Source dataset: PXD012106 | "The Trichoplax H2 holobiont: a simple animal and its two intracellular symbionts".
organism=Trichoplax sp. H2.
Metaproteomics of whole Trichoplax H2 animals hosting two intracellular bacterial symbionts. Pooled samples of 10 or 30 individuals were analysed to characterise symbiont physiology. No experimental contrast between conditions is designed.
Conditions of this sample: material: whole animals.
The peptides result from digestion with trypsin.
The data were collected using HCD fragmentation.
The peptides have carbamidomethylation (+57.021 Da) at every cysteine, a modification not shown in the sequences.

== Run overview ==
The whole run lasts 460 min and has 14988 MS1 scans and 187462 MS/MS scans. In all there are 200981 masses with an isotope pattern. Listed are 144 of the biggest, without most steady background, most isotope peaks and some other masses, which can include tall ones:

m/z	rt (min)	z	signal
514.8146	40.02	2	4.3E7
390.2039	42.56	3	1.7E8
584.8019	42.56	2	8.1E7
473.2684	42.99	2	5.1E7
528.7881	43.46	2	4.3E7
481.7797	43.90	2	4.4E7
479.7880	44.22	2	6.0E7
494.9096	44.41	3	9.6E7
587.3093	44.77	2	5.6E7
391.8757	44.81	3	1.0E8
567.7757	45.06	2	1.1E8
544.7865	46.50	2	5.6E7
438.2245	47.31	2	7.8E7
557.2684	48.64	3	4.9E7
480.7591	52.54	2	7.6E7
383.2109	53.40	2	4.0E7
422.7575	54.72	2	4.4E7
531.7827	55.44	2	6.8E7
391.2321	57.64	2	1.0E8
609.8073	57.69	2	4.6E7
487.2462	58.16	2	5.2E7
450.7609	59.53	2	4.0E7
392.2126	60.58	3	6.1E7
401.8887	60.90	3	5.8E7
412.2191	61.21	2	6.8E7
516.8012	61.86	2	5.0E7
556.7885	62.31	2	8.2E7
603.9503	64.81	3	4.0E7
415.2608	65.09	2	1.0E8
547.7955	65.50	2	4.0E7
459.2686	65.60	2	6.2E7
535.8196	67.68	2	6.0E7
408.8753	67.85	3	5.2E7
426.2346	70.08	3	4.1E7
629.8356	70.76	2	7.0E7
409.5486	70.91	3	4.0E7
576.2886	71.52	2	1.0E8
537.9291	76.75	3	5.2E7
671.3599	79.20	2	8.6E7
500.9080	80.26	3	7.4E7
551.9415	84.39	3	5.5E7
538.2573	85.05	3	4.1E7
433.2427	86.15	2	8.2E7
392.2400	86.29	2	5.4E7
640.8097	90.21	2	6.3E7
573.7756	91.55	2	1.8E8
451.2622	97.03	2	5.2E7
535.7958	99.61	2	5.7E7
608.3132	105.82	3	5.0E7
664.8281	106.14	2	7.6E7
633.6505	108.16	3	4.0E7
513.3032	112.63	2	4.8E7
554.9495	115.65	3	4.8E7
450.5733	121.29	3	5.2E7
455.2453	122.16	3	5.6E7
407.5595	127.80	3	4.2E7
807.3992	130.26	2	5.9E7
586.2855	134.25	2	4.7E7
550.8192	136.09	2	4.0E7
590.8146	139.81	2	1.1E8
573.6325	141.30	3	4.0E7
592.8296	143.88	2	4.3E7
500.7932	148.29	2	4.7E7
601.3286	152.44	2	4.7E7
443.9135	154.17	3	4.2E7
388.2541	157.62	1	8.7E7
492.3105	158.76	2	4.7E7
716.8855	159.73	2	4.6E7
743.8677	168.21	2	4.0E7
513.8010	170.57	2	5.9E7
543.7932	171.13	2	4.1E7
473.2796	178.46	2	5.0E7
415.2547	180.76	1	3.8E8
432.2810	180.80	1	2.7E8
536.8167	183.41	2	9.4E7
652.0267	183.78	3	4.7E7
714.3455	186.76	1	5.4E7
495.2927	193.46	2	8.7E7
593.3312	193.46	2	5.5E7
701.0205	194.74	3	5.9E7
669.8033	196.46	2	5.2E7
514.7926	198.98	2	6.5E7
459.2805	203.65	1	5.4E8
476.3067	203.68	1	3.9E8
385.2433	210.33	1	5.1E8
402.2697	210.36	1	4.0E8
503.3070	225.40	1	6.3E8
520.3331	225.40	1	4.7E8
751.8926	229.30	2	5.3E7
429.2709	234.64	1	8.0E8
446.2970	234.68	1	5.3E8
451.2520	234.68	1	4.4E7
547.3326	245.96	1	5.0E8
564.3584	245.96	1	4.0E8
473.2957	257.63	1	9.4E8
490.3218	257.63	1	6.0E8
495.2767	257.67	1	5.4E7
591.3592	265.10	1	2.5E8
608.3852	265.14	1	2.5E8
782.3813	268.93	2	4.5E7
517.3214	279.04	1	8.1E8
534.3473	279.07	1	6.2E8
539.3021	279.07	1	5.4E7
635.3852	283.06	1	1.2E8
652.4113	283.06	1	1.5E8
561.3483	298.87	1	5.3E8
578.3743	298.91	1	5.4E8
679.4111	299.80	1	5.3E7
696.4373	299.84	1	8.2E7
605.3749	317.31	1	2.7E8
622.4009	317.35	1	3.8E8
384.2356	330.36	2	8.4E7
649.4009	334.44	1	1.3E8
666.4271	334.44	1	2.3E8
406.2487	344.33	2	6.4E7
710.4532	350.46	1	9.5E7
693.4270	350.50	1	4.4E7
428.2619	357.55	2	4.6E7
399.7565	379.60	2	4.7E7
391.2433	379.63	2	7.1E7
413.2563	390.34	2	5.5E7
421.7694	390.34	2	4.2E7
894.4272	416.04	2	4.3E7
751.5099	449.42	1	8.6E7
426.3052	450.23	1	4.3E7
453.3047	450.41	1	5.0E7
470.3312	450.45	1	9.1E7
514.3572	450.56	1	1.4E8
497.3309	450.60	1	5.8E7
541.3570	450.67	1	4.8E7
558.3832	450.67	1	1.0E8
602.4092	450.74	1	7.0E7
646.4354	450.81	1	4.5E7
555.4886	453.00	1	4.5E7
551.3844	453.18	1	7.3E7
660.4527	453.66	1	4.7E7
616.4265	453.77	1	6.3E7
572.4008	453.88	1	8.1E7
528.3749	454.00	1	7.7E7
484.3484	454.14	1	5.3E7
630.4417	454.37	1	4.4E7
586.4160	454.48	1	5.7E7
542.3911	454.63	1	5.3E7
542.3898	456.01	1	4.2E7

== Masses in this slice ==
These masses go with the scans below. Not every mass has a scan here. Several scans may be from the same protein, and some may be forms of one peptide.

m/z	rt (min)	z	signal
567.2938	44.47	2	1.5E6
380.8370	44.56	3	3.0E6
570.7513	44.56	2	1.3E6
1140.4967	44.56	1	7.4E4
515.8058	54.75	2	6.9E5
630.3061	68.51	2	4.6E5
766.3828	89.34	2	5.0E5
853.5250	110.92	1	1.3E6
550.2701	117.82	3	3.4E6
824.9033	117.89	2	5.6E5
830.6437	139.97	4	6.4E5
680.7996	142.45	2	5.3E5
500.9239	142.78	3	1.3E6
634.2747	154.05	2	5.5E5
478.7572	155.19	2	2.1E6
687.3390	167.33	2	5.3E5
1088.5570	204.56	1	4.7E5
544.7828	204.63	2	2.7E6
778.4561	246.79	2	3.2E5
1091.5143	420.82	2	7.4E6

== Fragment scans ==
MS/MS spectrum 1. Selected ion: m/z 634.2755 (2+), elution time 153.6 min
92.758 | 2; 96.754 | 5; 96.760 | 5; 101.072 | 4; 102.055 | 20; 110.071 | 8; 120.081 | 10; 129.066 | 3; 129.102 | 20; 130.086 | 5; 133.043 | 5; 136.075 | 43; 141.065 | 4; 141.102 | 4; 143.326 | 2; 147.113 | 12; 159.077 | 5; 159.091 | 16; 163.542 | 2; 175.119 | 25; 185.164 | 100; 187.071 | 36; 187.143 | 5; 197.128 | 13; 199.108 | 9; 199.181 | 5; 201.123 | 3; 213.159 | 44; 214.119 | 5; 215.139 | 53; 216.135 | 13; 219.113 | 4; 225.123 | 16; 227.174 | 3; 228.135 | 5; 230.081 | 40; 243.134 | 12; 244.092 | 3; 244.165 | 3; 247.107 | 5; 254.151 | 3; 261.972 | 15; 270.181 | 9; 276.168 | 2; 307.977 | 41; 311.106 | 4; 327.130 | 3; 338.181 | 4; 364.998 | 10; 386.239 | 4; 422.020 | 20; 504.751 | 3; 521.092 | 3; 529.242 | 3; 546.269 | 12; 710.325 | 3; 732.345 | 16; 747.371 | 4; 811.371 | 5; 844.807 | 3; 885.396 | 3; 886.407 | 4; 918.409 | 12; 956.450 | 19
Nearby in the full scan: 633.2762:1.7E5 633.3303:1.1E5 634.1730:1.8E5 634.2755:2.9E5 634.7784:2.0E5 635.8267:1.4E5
ID: unknown

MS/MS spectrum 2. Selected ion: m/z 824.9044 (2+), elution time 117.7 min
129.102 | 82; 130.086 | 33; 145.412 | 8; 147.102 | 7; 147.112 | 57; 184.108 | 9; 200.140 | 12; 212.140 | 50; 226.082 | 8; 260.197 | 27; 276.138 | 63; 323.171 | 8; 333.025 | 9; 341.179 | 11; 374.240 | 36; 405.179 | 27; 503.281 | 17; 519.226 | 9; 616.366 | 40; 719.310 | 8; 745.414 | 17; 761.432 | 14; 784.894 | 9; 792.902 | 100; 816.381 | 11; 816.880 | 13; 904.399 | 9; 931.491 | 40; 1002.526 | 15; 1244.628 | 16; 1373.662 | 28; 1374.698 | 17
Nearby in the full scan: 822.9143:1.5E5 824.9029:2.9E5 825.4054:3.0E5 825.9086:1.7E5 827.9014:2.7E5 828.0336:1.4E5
ID: M(+15.99)KENQAWELENIK, 0.99
From: Lysosome-associated membrane glycoprotein 5 (TRIADDRAFT_63491, B3RKY6, Trichoplax adhaerens)
What each peak is: 129.102: y1-H2O, 130.086: y1-NH3, 147.112: y1, 212.140: b2-CH4SO, 260.197: y2, 276.138: b2, 341.179: b3-CH4SO, 374.240: y3, 405.179: b3, 503.281: y4, 519.226: b4, 616.366: y5, 745.414: y6, 792.902: p-CH4SO^2, 816.381: p-NH3^2, 816.880: p-NH3^2 M+1, 904.399: b7, 931.491: y7, 1002.526: y8, 1244.628: y10, 1373.662: y11

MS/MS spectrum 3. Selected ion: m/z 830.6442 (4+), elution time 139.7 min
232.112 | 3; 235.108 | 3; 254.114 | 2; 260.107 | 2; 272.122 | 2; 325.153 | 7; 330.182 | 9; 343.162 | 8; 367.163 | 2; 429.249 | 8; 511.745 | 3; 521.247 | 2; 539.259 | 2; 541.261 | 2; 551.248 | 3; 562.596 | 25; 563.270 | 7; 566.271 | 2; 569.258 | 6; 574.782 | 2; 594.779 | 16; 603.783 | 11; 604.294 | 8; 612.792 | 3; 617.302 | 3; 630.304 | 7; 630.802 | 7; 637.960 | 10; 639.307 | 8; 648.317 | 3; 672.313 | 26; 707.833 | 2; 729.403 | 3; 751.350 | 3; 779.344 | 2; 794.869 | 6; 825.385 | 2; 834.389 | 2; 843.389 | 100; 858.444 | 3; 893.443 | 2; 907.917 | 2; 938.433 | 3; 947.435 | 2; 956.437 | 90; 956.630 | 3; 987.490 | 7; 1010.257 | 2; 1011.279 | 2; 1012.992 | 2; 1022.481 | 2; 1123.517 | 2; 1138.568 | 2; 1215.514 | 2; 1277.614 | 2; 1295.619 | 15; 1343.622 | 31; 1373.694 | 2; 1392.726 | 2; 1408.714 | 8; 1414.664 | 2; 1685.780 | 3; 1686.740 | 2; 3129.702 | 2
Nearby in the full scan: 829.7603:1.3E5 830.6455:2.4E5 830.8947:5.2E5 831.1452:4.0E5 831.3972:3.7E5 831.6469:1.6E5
ID: FSLSSNKEETTAIPEPSSAPSGDEESGRPGQK, 0.99
From: Serine incorporator (TRIADDRAFT_36263, B3S205, Trichoplax adhaerens)
What each peak is: 235.108: b2, 330.182: b3-H2O, 343.162: int PSSA, 429.249: y4, 511.745: b9^2, 562.596: y17^3, 569.258: int PEPSSA, 603.783: b11-H2O^2, 612.792: b11^2, 637.960: y19^3, 639.307: b12-H2O^2, 648.317: b12^2, 672.313: y13^2, 707.833: y14^2, 729.403: y7, 751.350: y15^2, 794.869: y16^2, 834.389: y17-H2O^2, 843.389: y17^2, 858.444: y8, 893.443: b8, 907.917: y18^2, 947.435: y19-H2O^2, 956.437: y19^2, 987.490: y9, 1012.992: y20^2, 1022.481: b9, 1123.517: b10, 1277.614: b12-H2O, 1295.619: b12, 1343.622: y13, 1408.714: b13, 1414.664: y14, 1685.780: y17

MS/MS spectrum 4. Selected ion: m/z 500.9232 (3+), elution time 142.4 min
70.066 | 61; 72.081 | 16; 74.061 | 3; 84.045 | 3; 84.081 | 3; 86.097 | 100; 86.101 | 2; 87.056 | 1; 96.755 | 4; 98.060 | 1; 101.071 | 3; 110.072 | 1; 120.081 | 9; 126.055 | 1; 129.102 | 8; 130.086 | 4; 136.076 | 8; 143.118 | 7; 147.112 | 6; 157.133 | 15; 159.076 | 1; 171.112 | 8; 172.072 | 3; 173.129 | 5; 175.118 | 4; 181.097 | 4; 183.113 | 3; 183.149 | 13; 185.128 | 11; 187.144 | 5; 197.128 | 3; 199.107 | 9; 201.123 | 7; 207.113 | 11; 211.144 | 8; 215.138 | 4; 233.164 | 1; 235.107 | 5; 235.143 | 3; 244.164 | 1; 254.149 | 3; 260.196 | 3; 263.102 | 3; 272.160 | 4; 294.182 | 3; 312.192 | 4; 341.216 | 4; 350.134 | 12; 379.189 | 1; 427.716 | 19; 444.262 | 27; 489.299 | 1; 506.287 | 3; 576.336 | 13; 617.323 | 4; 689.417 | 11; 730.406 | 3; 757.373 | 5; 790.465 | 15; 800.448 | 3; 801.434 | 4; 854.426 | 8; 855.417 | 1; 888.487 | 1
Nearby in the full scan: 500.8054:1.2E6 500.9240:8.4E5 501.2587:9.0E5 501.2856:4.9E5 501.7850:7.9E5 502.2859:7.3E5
ID: IASFDLPPNHAYR, 0.90
From: Lysosome-associated membrane glycoprotein 5 (TRIADDRAFT_63491, B3RKY6, Trichoplax adhaerens)
What each peak is: 70.066: imm P, 86.097: imm L/I, 87.056: imm N, 110.072: imm H, 120.081: imm F, 136.076: imm Y, 157.133: a2, 159.076: int AS, 175.118: y1, 185.128: b2, 207.113: int SF-CO, 235.107: int SF, 244.164: a3, 254.149: b3-H2O, 263.102: int FD, 272.160: b3, 350.134: int SFD, 379.189: y6^2, 427.716: y7^2, 757.373: y6, 854.426: y7
Further peaks fit a co-eluting peptide: LPTISTQLK [z=2] - 147.112: y1, 211.144: b2, 260.196: y2, 312.192: b3, 489.299: y4, 576.336: y5, 689.417: y6, 790.465: y7

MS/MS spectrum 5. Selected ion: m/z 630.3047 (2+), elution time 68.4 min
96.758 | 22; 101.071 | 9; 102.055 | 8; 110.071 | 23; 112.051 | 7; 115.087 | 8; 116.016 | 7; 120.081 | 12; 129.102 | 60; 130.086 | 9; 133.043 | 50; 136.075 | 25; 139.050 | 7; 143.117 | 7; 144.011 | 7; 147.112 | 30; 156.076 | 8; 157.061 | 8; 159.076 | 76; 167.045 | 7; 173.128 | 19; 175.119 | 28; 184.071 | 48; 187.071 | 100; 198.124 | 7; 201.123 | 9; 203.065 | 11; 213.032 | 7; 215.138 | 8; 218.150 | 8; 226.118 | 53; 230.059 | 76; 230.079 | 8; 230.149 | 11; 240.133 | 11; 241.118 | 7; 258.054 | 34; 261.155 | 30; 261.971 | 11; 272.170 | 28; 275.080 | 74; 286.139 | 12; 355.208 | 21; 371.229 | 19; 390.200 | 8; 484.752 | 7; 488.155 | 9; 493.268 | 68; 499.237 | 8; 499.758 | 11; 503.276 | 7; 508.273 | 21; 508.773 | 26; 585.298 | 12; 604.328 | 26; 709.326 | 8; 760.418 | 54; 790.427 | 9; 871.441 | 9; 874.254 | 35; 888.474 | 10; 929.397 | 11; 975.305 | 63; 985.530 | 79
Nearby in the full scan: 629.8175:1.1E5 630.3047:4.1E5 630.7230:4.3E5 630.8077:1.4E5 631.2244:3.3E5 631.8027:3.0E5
ID: CNPQGVTLEGGK, 0.99
From: Serine incorporator (TRIADDRAFT_36263, B3S205, Trichoplax adhaerens)
What each peak is: 101.071: imm Q, 102.055: imm E, 129.102: y1-H2O, 130.086: y1-NH3, 133.043: a1, 147.112: y1, 258.054: b2-NH3, 261.155: y3, 275.080: b2, 371.229: int GVTL, 390.200: y4, 484.752: y10-NH3^2, 493.268: y10^2, 503.276: y5, 604.328: y6, 760.418: y8, 871.441: y9-NH3, 888.474: y9, 985.530: y10

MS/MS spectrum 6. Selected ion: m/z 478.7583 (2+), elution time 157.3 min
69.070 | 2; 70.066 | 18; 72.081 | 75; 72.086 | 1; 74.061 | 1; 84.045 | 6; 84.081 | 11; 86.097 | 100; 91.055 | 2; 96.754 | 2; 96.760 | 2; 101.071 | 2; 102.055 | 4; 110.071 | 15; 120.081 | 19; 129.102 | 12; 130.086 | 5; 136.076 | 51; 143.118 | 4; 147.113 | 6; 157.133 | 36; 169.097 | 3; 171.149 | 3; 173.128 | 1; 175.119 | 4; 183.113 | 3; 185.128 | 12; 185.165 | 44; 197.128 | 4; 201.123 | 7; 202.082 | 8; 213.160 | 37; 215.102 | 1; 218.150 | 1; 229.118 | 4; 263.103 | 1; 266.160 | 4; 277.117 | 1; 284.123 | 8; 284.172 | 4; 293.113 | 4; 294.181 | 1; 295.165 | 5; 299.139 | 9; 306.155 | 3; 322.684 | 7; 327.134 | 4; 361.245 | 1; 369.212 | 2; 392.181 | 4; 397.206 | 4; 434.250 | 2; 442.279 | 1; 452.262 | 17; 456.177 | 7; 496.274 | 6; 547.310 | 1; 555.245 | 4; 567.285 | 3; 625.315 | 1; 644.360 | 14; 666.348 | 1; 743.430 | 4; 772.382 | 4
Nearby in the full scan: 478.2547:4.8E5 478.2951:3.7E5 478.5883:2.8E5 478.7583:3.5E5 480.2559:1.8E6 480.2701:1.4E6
ID: AIFETTFK, 0.98
From: Lysosome-associated membrane glycoprotein 5 (TRIADDRAFT_63491, B3RKY6, Trichoplax adhaerens)
What each peak is: 74.061: imm T, 84.045: imm E-H2O, 84.081: imm K-NH3, 86.097: imm L/I, 102.055: imm E, 120.081: imm F, 129.102: y1-H2O, 130.086: y1-NH3, 147.113: y1, 157.133: a2, 185.128: b2, 294.181: y2, 496.274: y4, 625.315: y5, 772.382: y6
Further peaks fit a co-eluting peptide: YYEVIVVDPAHK [z=3] - 284.172: y2, 327.134: b2, 452.262: y4, 456.177: b3, 555.245: b4, 567.285: y5

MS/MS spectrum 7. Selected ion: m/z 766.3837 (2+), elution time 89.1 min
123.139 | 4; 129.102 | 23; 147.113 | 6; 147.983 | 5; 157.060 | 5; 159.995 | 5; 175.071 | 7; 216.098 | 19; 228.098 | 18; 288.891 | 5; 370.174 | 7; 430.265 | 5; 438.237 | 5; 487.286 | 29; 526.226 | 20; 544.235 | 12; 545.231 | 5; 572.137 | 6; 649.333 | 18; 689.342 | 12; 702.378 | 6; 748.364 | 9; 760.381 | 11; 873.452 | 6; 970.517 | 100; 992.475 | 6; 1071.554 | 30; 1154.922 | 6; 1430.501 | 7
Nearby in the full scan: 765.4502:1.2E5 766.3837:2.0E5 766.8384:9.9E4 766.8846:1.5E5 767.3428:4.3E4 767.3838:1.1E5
ID: unknown

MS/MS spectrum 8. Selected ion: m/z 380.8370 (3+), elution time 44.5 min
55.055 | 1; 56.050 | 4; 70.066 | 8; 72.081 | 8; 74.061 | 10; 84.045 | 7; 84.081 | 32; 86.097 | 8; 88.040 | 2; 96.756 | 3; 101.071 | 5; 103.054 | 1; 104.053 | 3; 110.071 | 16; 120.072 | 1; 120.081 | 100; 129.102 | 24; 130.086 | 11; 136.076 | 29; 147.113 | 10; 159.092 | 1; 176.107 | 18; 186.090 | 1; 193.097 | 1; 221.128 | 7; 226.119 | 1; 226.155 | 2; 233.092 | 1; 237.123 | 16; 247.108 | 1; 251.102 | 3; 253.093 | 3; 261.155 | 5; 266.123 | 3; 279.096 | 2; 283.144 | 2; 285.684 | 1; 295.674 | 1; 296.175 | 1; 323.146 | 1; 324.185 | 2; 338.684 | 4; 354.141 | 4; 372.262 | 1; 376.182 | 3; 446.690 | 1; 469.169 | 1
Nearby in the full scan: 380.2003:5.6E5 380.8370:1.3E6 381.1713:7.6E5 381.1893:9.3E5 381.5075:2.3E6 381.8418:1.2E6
ID: FTYDTHDNK, 0.95
From: Lysosome-associated membrane glycoprotein 5 (TRIADDRAFT_63491, B3RKY6, Trichoplax adhaerens)
What each peak is: 74.061: y1^2, 84.081: imm K-NH3, 88.040: imm D, 110.071: imm H, 120.081: imm F, 129.102: y1-H2O, 130.086: y1-NH3, 136.076: imm Y, 147.113: y1, 221.128: a2, 251.102: int YD-CO, 253.093: int HD, 261.155: y2, 279.096: int YD, 354.141: int DTH, 376.182: y3, 446.690: y7^2, 469.169: int DTHD

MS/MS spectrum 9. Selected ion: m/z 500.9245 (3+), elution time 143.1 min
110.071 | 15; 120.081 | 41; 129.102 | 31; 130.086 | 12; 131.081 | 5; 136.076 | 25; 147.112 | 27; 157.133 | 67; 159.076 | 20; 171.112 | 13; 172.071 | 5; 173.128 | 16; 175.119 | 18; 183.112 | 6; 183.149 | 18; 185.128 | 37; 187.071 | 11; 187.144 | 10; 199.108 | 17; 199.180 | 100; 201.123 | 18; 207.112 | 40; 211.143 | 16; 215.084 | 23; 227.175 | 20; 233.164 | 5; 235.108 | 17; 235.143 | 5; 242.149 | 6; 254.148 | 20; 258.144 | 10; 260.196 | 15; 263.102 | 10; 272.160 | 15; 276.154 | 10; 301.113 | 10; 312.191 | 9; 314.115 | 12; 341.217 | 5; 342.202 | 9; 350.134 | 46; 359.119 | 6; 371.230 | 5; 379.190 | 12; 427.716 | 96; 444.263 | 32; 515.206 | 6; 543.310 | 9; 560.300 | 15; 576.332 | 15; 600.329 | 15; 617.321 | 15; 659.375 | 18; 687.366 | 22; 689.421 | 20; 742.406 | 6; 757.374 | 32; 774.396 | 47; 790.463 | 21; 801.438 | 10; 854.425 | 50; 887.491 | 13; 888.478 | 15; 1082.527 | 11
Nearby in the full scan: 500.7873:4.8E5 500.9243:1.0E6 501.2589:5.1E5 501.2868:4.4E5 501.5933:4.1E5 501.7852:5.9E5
Same precursor as scan 4. Recurring here: that scan's b2, b3, y1, y6, y6^2, y7 and y7^2.
ID: IASFDLPPNHAYR, 0.99
From: Lysosome-associated membrane glycoprotein 5 (TRIADDRAFT_63491, B3RKY6, Trichoplax adhaerens)
What each peak is: 110.071: imm H, 120.081: imm F, 136.076: imm Y, 157.133: a2, 175.119: y1, 185.128: b2, 254.148: b3-H2O, 272.160: b3, 350.134: int SFD, 379.190: y6^2, 427.716: y7^2, 757.374: y6, 854.425: y7, 1082.527: y9
Further peaks fit a co-eluting peptide: LPTISTQLK [z=2] - 147.112: y1, 211.143: b2, 260.196: y2, 312.191: b3, 576.332: y5, 689.421: y6, 790.463: y7

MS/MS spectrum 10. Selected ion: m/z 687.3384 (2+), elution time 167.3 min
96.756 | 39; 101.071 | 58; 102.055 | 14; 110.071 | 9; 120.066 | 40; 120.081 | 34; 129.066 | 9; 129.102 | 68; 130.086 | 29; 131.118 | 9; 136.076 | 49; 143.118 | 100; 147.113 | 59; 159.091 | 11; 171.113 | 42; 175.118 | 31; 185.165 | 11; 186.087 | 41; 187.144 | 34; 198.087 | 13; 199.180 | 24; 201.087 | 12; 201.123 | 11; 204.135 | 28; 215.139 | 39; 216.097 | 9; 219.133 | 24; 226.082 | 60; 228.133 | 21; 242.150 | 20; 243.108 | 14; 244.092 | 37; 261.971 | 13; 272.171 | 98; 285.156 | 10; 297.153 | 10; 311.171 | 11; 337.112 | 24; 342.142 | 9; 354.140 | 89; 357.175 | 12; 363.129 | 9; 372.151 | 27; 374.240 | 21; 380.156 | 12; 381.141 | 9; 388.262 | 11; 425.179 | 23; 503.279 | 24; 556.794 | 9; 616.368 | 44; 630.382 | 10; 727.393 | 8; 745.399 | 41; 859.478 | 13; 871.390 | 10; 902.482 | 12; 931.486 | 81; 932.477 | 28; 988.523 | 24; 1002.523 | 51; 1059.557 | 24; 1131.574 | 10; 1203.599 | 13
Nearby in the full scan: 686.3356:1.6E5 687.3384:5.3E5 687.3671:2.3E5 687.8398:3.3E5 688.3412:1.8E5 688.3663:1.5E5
Compared with scan 2, this peptide measures about 275.13 Da lighter. Recurring here: that scan's y1, y3, y4, y5, y6, y7 and y8. Shifted by that mass: scan 2's b4 to 244.092 (b2 here).
ID: ENQAWELENIK, 0.99
From: Lysosome-associated membrane glycoprotein 5 (TRIADDRAFT_63491, B3RKY6, Trichoplax adhaerens)
What each peak is: 101.071: imm Q, 102.055: a1, 129.102: y1-H2O, 130.086: y1-NH3, 147.113: y1, 159.091: imm W, 216.097: a2, 226.082: b2-H2O, 244.092: b2, 354.140: b3-H2O, 357.175: int LEN, 372.151: b3, 374.240: y3, 425.179: b4-H2O, 503.279: y4, 556.794: y9-H2O^2, 616.368: y5, 727.393: y6-H2O, 745.399: y6, 871.390: b7, 931.486: y7, 1002.523: y8

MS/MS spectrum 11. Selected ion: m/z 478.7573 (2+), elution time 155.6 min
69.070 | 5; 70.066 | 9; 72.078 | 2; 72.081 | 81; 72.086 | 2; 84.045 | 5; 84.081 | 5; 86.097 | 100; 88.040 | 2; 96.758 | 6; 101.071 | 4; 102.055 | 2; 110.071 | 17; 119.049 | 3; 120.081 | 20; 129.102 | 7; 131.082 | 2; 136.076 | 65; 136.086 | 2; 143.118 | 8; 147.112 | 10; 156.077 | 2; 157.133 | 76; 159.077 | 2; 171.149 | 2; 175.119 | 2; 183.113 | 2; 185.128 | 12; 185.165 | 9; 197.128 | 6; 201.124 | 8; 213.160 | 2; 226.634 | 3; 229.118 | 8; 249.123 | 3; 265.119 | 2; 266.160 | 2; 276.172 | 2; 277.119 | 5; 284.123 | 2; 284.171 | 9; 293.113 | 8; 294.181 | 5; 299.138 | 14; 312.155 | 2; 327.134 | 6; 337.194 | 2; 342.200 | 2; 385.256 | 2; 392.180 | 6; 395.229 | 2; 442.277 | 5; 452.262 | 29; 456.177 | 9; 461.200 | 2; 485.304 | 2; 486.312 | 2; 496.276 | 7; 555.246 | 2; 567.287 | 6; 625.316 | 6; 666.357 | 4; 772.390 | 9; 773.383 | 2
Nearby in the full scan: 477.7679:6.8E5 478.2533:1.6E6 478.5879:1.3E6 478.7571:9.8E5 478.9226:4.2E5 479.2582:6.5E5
The same precursor as scan 6, but 2 min earlier. Recurring here: scan 6's b2, y1, y2, y4, y5 and y6.
ID: AIFETTFK, 0.99
From: Lysosome-associated membrane glycoprotein 5 (TRIADDRAFT_63491, B3RKY6, Trichoplax adhaerens)
What each peak is: 84.045: imm E-H2O, 84.081: imm K-NH3, 86.097: imm L/I, 102.055: imm E, 120.081: imm F, 129.102: y1-H2O, 147.112: y1, 157.133: a2, 185.128: b2, 276.172: y2-H2O, 294.181: y2, 395.229: y3, 496.276: y4, 625.316: y5, 772.390: y6
Further peaks fit a co-eluting peptide: YYEVIVVDPAHK [z=3] - 284.171: y2, 327.134: b2, 452.262: y4, 456.177: b3, 555.246: b4, 567.287: y5, 666.357: y6

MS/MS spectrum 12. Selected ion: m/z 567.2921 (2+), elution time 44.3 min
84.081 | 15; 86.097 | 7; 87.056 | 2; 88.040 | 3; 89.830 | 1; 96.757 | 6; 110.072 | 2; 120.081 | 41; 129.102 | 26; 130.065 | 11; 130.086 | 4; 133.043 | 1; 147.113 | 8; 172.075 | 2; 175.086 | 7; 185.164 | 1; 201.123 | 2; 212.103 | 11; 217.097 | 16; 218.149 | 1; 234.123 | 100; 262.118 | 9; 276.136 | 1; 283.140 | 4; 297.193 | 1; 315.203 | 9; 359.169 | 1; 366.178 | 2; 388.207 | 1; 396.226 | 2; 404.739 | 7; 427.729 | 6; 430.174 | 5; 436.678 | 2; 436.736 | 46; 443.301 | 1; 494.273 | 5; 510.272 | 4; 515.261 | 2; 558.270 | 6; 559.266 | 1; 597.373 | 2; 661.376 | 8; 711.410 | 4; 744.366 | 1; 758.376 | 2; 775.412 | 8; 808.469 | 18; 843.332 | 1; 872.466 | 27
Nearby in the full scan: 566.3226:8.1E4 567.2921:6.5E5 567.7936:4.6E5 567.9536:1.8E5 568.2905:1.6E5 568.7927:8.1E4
ID: NFPNAM(+15.99)KPAK, 0.99
From: Lysosome-associated membrane glycoprotein 5 (TRIADDRAFT_63491, B3RKY6, Trichoplax adhaerens)
What each peak is: 84.081: imm K-NH3, 87.056: a1, 120.081: imm F, 129.102: y1-H2O, 130.086: y1-NH3, 147.113: y1, 201.123: y2-NH3, 212.103: int PN, 218.149: y2, 234.123: a2, 262.118: b2, 276.136: int M(+15.99)K, 283.140: int PNA, 297.193: y3-H2O, 315.203: y3, 359.169: b3, 388.207: y7^2, 404.739: y8-CH4SO^2, 430.174: int PNAM(+15.99), 436.736: y8^2, 443.301: y4, 510.272: y9^2, 558.270: int PNAM(+15.99)K, 597.373: y6-CH4SO, 661.376: y6, 711.410: y7-CH4SO, 758.376: y7-NH3, 775.412: y7, 808.469: y8-CH4SO, 872.466: y8

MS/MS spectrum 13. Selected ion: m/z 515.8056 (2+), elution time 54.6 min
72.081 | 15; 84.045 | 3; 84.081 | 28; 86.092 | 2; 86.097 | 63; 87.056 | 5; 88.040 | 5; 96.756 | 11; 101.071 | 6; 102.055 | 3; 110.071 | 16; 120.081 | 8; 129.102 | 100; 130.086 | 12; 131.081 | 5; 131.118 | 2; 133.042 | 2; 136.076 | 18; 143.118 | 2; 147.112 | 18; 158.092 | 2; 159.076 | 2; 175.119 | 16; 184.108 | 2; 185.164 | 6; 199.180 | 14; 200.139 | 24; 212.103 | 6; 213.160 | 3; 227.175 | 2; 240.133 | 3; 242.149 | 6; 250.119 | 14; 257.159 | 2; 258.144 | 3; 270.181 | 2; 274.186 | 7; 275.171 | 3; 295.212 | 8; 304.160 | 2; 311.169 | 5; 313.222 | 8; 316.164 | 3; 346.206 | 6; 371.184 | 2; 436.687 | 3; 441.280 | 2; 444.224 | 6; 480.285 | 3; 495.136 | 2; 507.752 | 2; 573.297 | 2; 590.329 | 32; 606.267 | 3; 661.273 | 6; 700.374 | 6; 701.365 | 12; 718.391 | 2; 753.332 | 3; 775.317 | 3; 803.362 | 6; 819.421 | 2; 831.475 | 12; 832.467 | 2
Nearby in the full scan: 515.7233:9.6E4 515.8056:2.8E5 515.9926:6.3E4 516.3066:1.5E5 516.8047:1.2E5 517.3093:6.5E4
ID: AKIQPFAQK, 0.99
From: Lysosome-associated membrane glycoprotein 5 (TRIADDRAFT_63491, B3RKY6, Trichoplax adhaerens)
What each peak is: 84.045: imm Q-NH3, 84.081: imm K-NH3, 86.097: imm L/I, 101.071: imm Q, 120.081: imm F, 129.102: y1-H2O, 130.086: y1-NH3, 147.112: y1, 200.139: b2, 257.159: y2-H2O, 258.144: y2-NH3, 275.171: y2, 295.212: b3-H2O, 313.222: b3, 316.164: int PFA, 346.206: y3, 441.280: b4, 444.224: int QPFA, 480.285: y8^2, 573.297: y5-NH3, 590.329: y5, 701.365: y6-NH3, 718.391: y6, 831.475: y7

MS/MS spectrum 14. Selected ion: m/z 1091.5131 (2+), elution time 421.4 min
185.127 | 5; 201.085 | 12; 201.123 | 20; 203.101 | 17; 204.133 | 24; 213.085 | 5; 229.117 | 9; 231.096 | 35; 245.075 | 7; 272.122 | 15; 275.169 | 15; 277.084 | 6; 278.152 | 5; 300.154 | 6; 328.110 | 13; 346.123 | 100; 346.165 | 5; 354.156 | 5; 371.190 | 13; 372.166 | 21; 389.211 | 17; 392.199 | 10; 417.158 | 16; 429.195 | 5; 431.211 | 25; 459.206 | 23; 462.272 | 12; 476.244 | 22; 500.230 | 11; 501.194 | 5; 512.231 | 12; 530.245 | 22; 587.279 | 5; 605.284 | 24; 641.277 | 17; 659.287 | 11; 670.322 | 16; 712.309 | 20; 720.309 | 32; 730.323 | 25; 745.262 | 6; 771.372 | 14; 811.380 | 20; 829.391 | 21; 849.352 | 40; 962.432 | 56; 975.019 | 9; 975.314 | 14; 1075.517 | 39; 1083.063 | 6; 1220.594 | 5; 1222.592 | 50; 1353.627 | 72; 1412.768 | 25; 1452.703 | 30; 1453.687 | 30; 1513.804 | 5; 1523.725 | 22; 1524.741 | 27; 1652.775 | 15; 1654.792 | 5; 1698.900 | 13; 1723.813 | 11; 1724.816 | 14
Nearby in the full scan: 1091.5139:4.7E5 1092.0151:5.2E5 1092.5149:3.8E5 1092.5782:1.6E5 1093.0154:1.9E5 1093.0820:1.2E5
ID: no confident match

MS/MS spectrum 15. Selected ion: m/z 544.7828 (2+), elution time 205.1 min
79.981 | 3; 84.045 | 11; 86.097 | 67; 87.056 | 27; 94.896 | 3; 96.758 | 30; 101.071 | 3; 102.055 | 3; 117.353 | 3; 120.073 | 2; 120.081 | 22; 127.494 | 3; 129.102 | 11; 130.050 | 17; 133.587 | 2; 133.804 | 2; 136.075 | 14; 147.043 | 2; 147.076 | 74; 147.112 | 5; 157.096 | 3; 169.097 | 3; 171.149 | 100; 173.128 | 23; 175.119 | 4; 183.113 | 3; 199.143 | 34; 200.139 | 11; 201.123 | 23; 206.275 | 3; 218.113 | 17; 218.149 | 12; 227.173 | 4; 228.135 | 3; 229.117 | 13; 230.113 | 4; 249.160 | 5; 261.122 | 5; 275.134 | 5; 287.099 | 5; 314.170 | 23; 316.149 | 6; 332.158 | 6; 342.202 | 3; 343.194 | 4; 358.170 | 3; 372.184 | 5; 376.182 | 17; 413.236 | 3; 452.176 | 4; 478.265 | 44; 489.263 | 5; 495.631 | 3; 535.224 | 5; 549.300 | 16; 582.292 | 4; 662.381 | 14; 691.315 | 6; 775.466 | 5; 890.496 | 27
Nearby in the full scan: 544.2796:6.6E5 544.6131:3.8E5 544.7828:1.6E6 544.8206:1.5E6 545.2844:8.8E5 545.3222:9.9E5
ID: GDNISLITGAQ, 0.99
From: Small nuclear ribonucleoprotein E (TRIADDRAFT_22667, B3RSZ9, Trichoplax adhaerens)
What each peak is: 84.045: imm Q-NH3, 86.097: imm L/I, 87.056: imm N, 101.071: imm Q, 130.050: y1-NH3, 147.076: y1, 218.113: y2, 230.113: int TGA, 275.134: y3, 287.099: b3, 343.194: int ITGA, 358.170: y4-H2O, 376.182: y4, 489.263: y5, 582.292: b6-H2O

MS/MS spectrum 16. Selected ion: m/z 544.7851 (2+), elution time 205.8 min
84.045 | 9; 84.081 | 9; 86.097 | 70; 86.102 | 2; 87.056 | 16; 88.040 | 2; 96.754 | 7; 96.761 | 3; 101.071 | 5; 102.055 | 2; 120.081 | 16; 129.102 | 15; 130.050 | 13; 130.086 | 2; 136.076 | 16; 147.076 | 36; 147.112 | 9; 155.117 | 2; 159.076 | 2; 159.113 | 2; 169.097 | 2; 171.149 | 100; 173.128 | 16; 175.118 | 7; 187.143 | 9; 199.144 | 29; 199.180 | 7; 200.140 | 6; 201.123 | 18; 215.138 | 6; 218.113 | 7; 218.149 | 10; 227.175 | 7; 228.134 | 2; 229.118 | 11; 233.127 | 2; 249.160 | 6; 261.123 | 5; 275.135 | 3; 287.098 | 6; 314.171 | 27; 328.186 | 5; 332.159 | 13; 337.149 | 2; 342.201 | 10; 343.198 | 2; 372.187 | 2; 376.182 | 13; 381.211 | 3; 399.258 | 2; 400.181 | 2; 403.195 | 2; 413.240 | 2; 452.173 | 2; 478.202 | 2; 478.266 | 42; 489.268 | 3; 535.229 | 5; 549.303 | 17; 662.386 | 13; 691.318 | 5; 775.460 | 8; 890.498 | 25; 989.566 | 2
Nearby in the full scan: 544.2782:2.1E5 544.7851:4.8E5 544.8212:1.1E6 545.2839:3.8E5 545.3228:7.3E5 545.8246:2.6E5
Same precursor as scan 15. Recurring here: scan 15's b3, y1, y2, y3, y4 and y5.
ID: GDNISLITGAQ, 0.99
From: Small nuclear ribonucleoprotein E (TRIADDRAFT_22667, B3RSZ9, Trichoplax adhaerens)
What each peak is: 84.045: imm Q-NH3, 86.097: imm L/I, 87.056: imm N, 88.040: imm D, 101.071: imm Q, 130.050: y1-NH3, 147.076: y1, 218.113: y2, 275.135: y3, 287.098: b3, 343.198: int ITGA, 372.187: a4, 376.182: y4, 400.181: b4, 489.268: y5

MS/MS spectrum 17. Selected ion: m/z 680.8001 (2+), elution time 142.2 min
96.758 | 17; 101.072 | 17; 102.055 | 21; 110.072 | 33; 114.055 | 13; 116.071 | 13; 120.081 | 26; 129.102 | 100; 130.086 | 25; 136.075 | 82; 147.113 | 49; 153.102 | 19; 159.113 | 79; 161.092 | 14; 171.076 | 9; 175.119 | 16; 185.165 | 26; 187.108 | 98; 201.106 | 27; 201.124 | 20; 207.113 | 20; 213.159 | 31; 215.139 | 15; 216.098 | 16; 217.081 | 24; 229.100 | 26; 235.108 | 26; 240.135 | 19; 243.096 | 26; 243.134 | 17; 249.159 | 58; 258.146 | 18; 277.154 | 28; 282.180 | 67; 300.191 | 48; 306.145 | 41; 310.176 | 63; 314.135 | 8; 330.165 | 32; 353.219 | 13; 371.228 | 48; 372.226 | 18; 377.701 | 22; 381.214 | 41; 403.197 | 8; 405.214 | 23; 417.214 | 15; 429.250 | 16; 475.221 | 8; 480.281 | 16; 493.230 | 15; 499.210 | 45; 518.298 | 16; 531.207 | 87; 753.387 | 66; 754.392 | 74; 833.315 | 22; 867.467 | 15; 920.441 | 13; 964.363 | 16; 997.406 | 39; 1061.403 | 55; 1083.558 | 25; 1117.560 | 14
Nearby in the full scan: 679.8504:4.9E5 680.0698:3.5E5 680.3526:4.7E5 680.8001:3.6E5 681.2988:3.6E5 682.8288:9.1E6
ID: SVIPMYDM(+15.99)GGM(+15.99)K, 0.85; else something else, 0.15
From: Lysosome-associated membrane glycoprotein 5 (TRIADDRAFT_63491, B3RKY6, Trichoplax adhaerens)
What each peak is: 129.102: y1-H2O, 130.086: y1-NH3, 136.075: imm Y, 147.113: y1, 159.113: a2, 187.108: b2, 282.180: b3-H2O, 300.191: b3, 499.210: y9-CH4SO^2, 531.207: y9^2, 833.315: y7, 964.363: y8, 997.406: y9-CH4SO, 1061.403: y9

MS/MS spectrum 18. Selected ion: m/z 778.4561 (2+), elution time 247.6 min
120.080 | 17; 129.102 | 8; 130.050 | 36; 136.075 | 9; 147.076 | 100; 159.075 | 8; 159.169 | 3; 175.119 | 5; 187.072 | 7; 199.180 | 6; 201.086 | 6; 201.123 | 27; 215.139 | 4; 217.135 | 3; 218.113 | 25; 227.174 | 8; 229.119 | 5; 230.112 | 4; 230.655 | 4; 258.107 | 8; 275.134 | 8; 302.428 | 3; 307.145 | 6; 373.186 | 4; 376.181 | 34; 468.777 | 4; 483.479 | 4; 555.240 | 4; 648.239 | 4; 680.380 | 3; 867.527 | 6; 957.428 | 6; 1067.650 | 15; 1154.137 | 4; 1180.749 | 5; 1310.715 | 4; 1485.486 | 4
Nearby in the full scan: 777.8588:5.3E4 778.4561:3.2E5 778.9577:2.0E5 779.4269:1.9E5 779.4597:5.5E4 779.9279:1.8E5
Relative to scan 16, the neutral mass is about 467.34 Da heavier. Recurring here: scan 16's y1, y2, y3 and y4. Shifted by that mass: scan 16's b4 to 867.527 (b8 here).
ID: ILLKGDNISLITGAQ, 0.99
From: Small nuclear ribonucleoprotein E (TRIADDRAFT_22667, B3RSZ9, Trichoplax adhaerens)
What each peak is: 130.050: y1-NH3, 147.076: y1, 159.075: int TG, 199.180: a2, 201.086: y2-NH3, 201.123: int IS, 215.139: int IT, 218.113: y2, 227.174: b2, 230.112: int TGA, 258.107: y3-NH3, 275.134: y3, 376.181: y4, 468.777: b9-H2O^2, 867.527: b8, 1067.650: b10

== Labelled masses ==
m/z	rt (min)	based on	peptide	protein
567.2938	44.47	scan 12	NFPNAM(+15.99)KPAK	Lysosome-associated membrane glycoprotein 5 (B3RKY6)
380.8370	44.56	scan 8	FTYDTHDNK	Lysosome-associated membrane glycoprotein 5 (B3RKY6)
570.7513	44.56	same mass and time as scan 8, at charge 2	FTYDTHDNK	Lysosome-associated membrane glycoprotein 5 (B3RKY6)
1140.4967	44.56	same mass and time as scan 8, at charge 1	FTYDTHDNK	Lysosome-associated membrane glycoprotein 5 (B3RKY6)
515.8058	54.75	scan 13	AKIQPFAQK	Lysosome-associated membrane glycoprotein 5 (B3RKY6)
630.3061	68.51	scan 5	CNPQGVTLEGGK	Serine incorporator (B3S205)
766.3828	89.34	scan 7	unlabelled	-
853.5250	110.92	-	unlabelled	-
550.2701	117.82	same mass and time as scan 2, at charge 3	M(+15.99)KENQAWELENIK	Lysosome-associated membrane glycoprotein 5 (B3RKY6)
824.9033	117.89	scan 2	M(+15.99)KENQAWELENIK	Lysosome-associated membrane glycoprotein 5 (B3RKY6)
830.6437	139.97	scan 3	FSLSSNKEETTAIPEPSSAPSGDEESGRPGQK	Serine incorporator (B3S205)
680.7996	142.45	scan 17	SVIPMYDM(+15.99)GGM(+15.99)K	Lysosome-associated membrane glycoprotein 5 (B3RKY6)
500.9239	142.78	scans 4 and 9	IASFDLPPNHAYR	Lysosome-associated membrane glycoprotein 5 (B3RKY6)
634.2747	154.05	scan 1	unlabelled	-
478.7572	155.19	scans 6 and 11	AIFETTFK	Lysosome-associated membrane glycoprotein 5 (B3RKY6)
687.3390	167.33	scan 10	ENQAWELENIK	Lysosome-associated membrane glycoprotein 5 (B3RKY6)
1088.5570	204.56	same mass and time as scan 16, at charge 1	GDNISLITGAQ	Small nuclear ribonucleoprotein E (B3RSZ9)
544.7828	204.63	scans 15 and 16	GDNISLITGAQ	Small nuclear ribonucleoprotein E (B3RSZ9)
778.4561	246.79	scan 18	ILLKGDNISLITGAQ	Small nuclear ribonucleoprotein E (B3RSZ9)
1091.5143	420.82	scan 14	unlabelled	-

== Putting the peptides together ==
- Scans 2, 4, 6, 8, 9, 10, 11, 12, 13 and 17: 8 peptides of Lysosome-associated membrane glycoprotein 5 (TRIADDRAFT_63491, B3RKY6, Trichoplax adhaerens). These scans cover residues 84-91, 103-115, 157-188, 214-225 and 235-243 of its 293 residues.
- Scans 3 and 5: 2 peptides of Serine incorporator (TRIADDRAFT_36263, B3S205, Trichoplax adhaerens). These scans cover residues 244-255 and 291-322 of its 404 residues.
- Scans 15, 16 and 18: 2 peptides of Small nuclear ribonucleoprotein E (TRIADDRAFT_22667, B3RSZ9, Trichoplax adhaerens). These scans cover residues 74-88 of its 88 residues.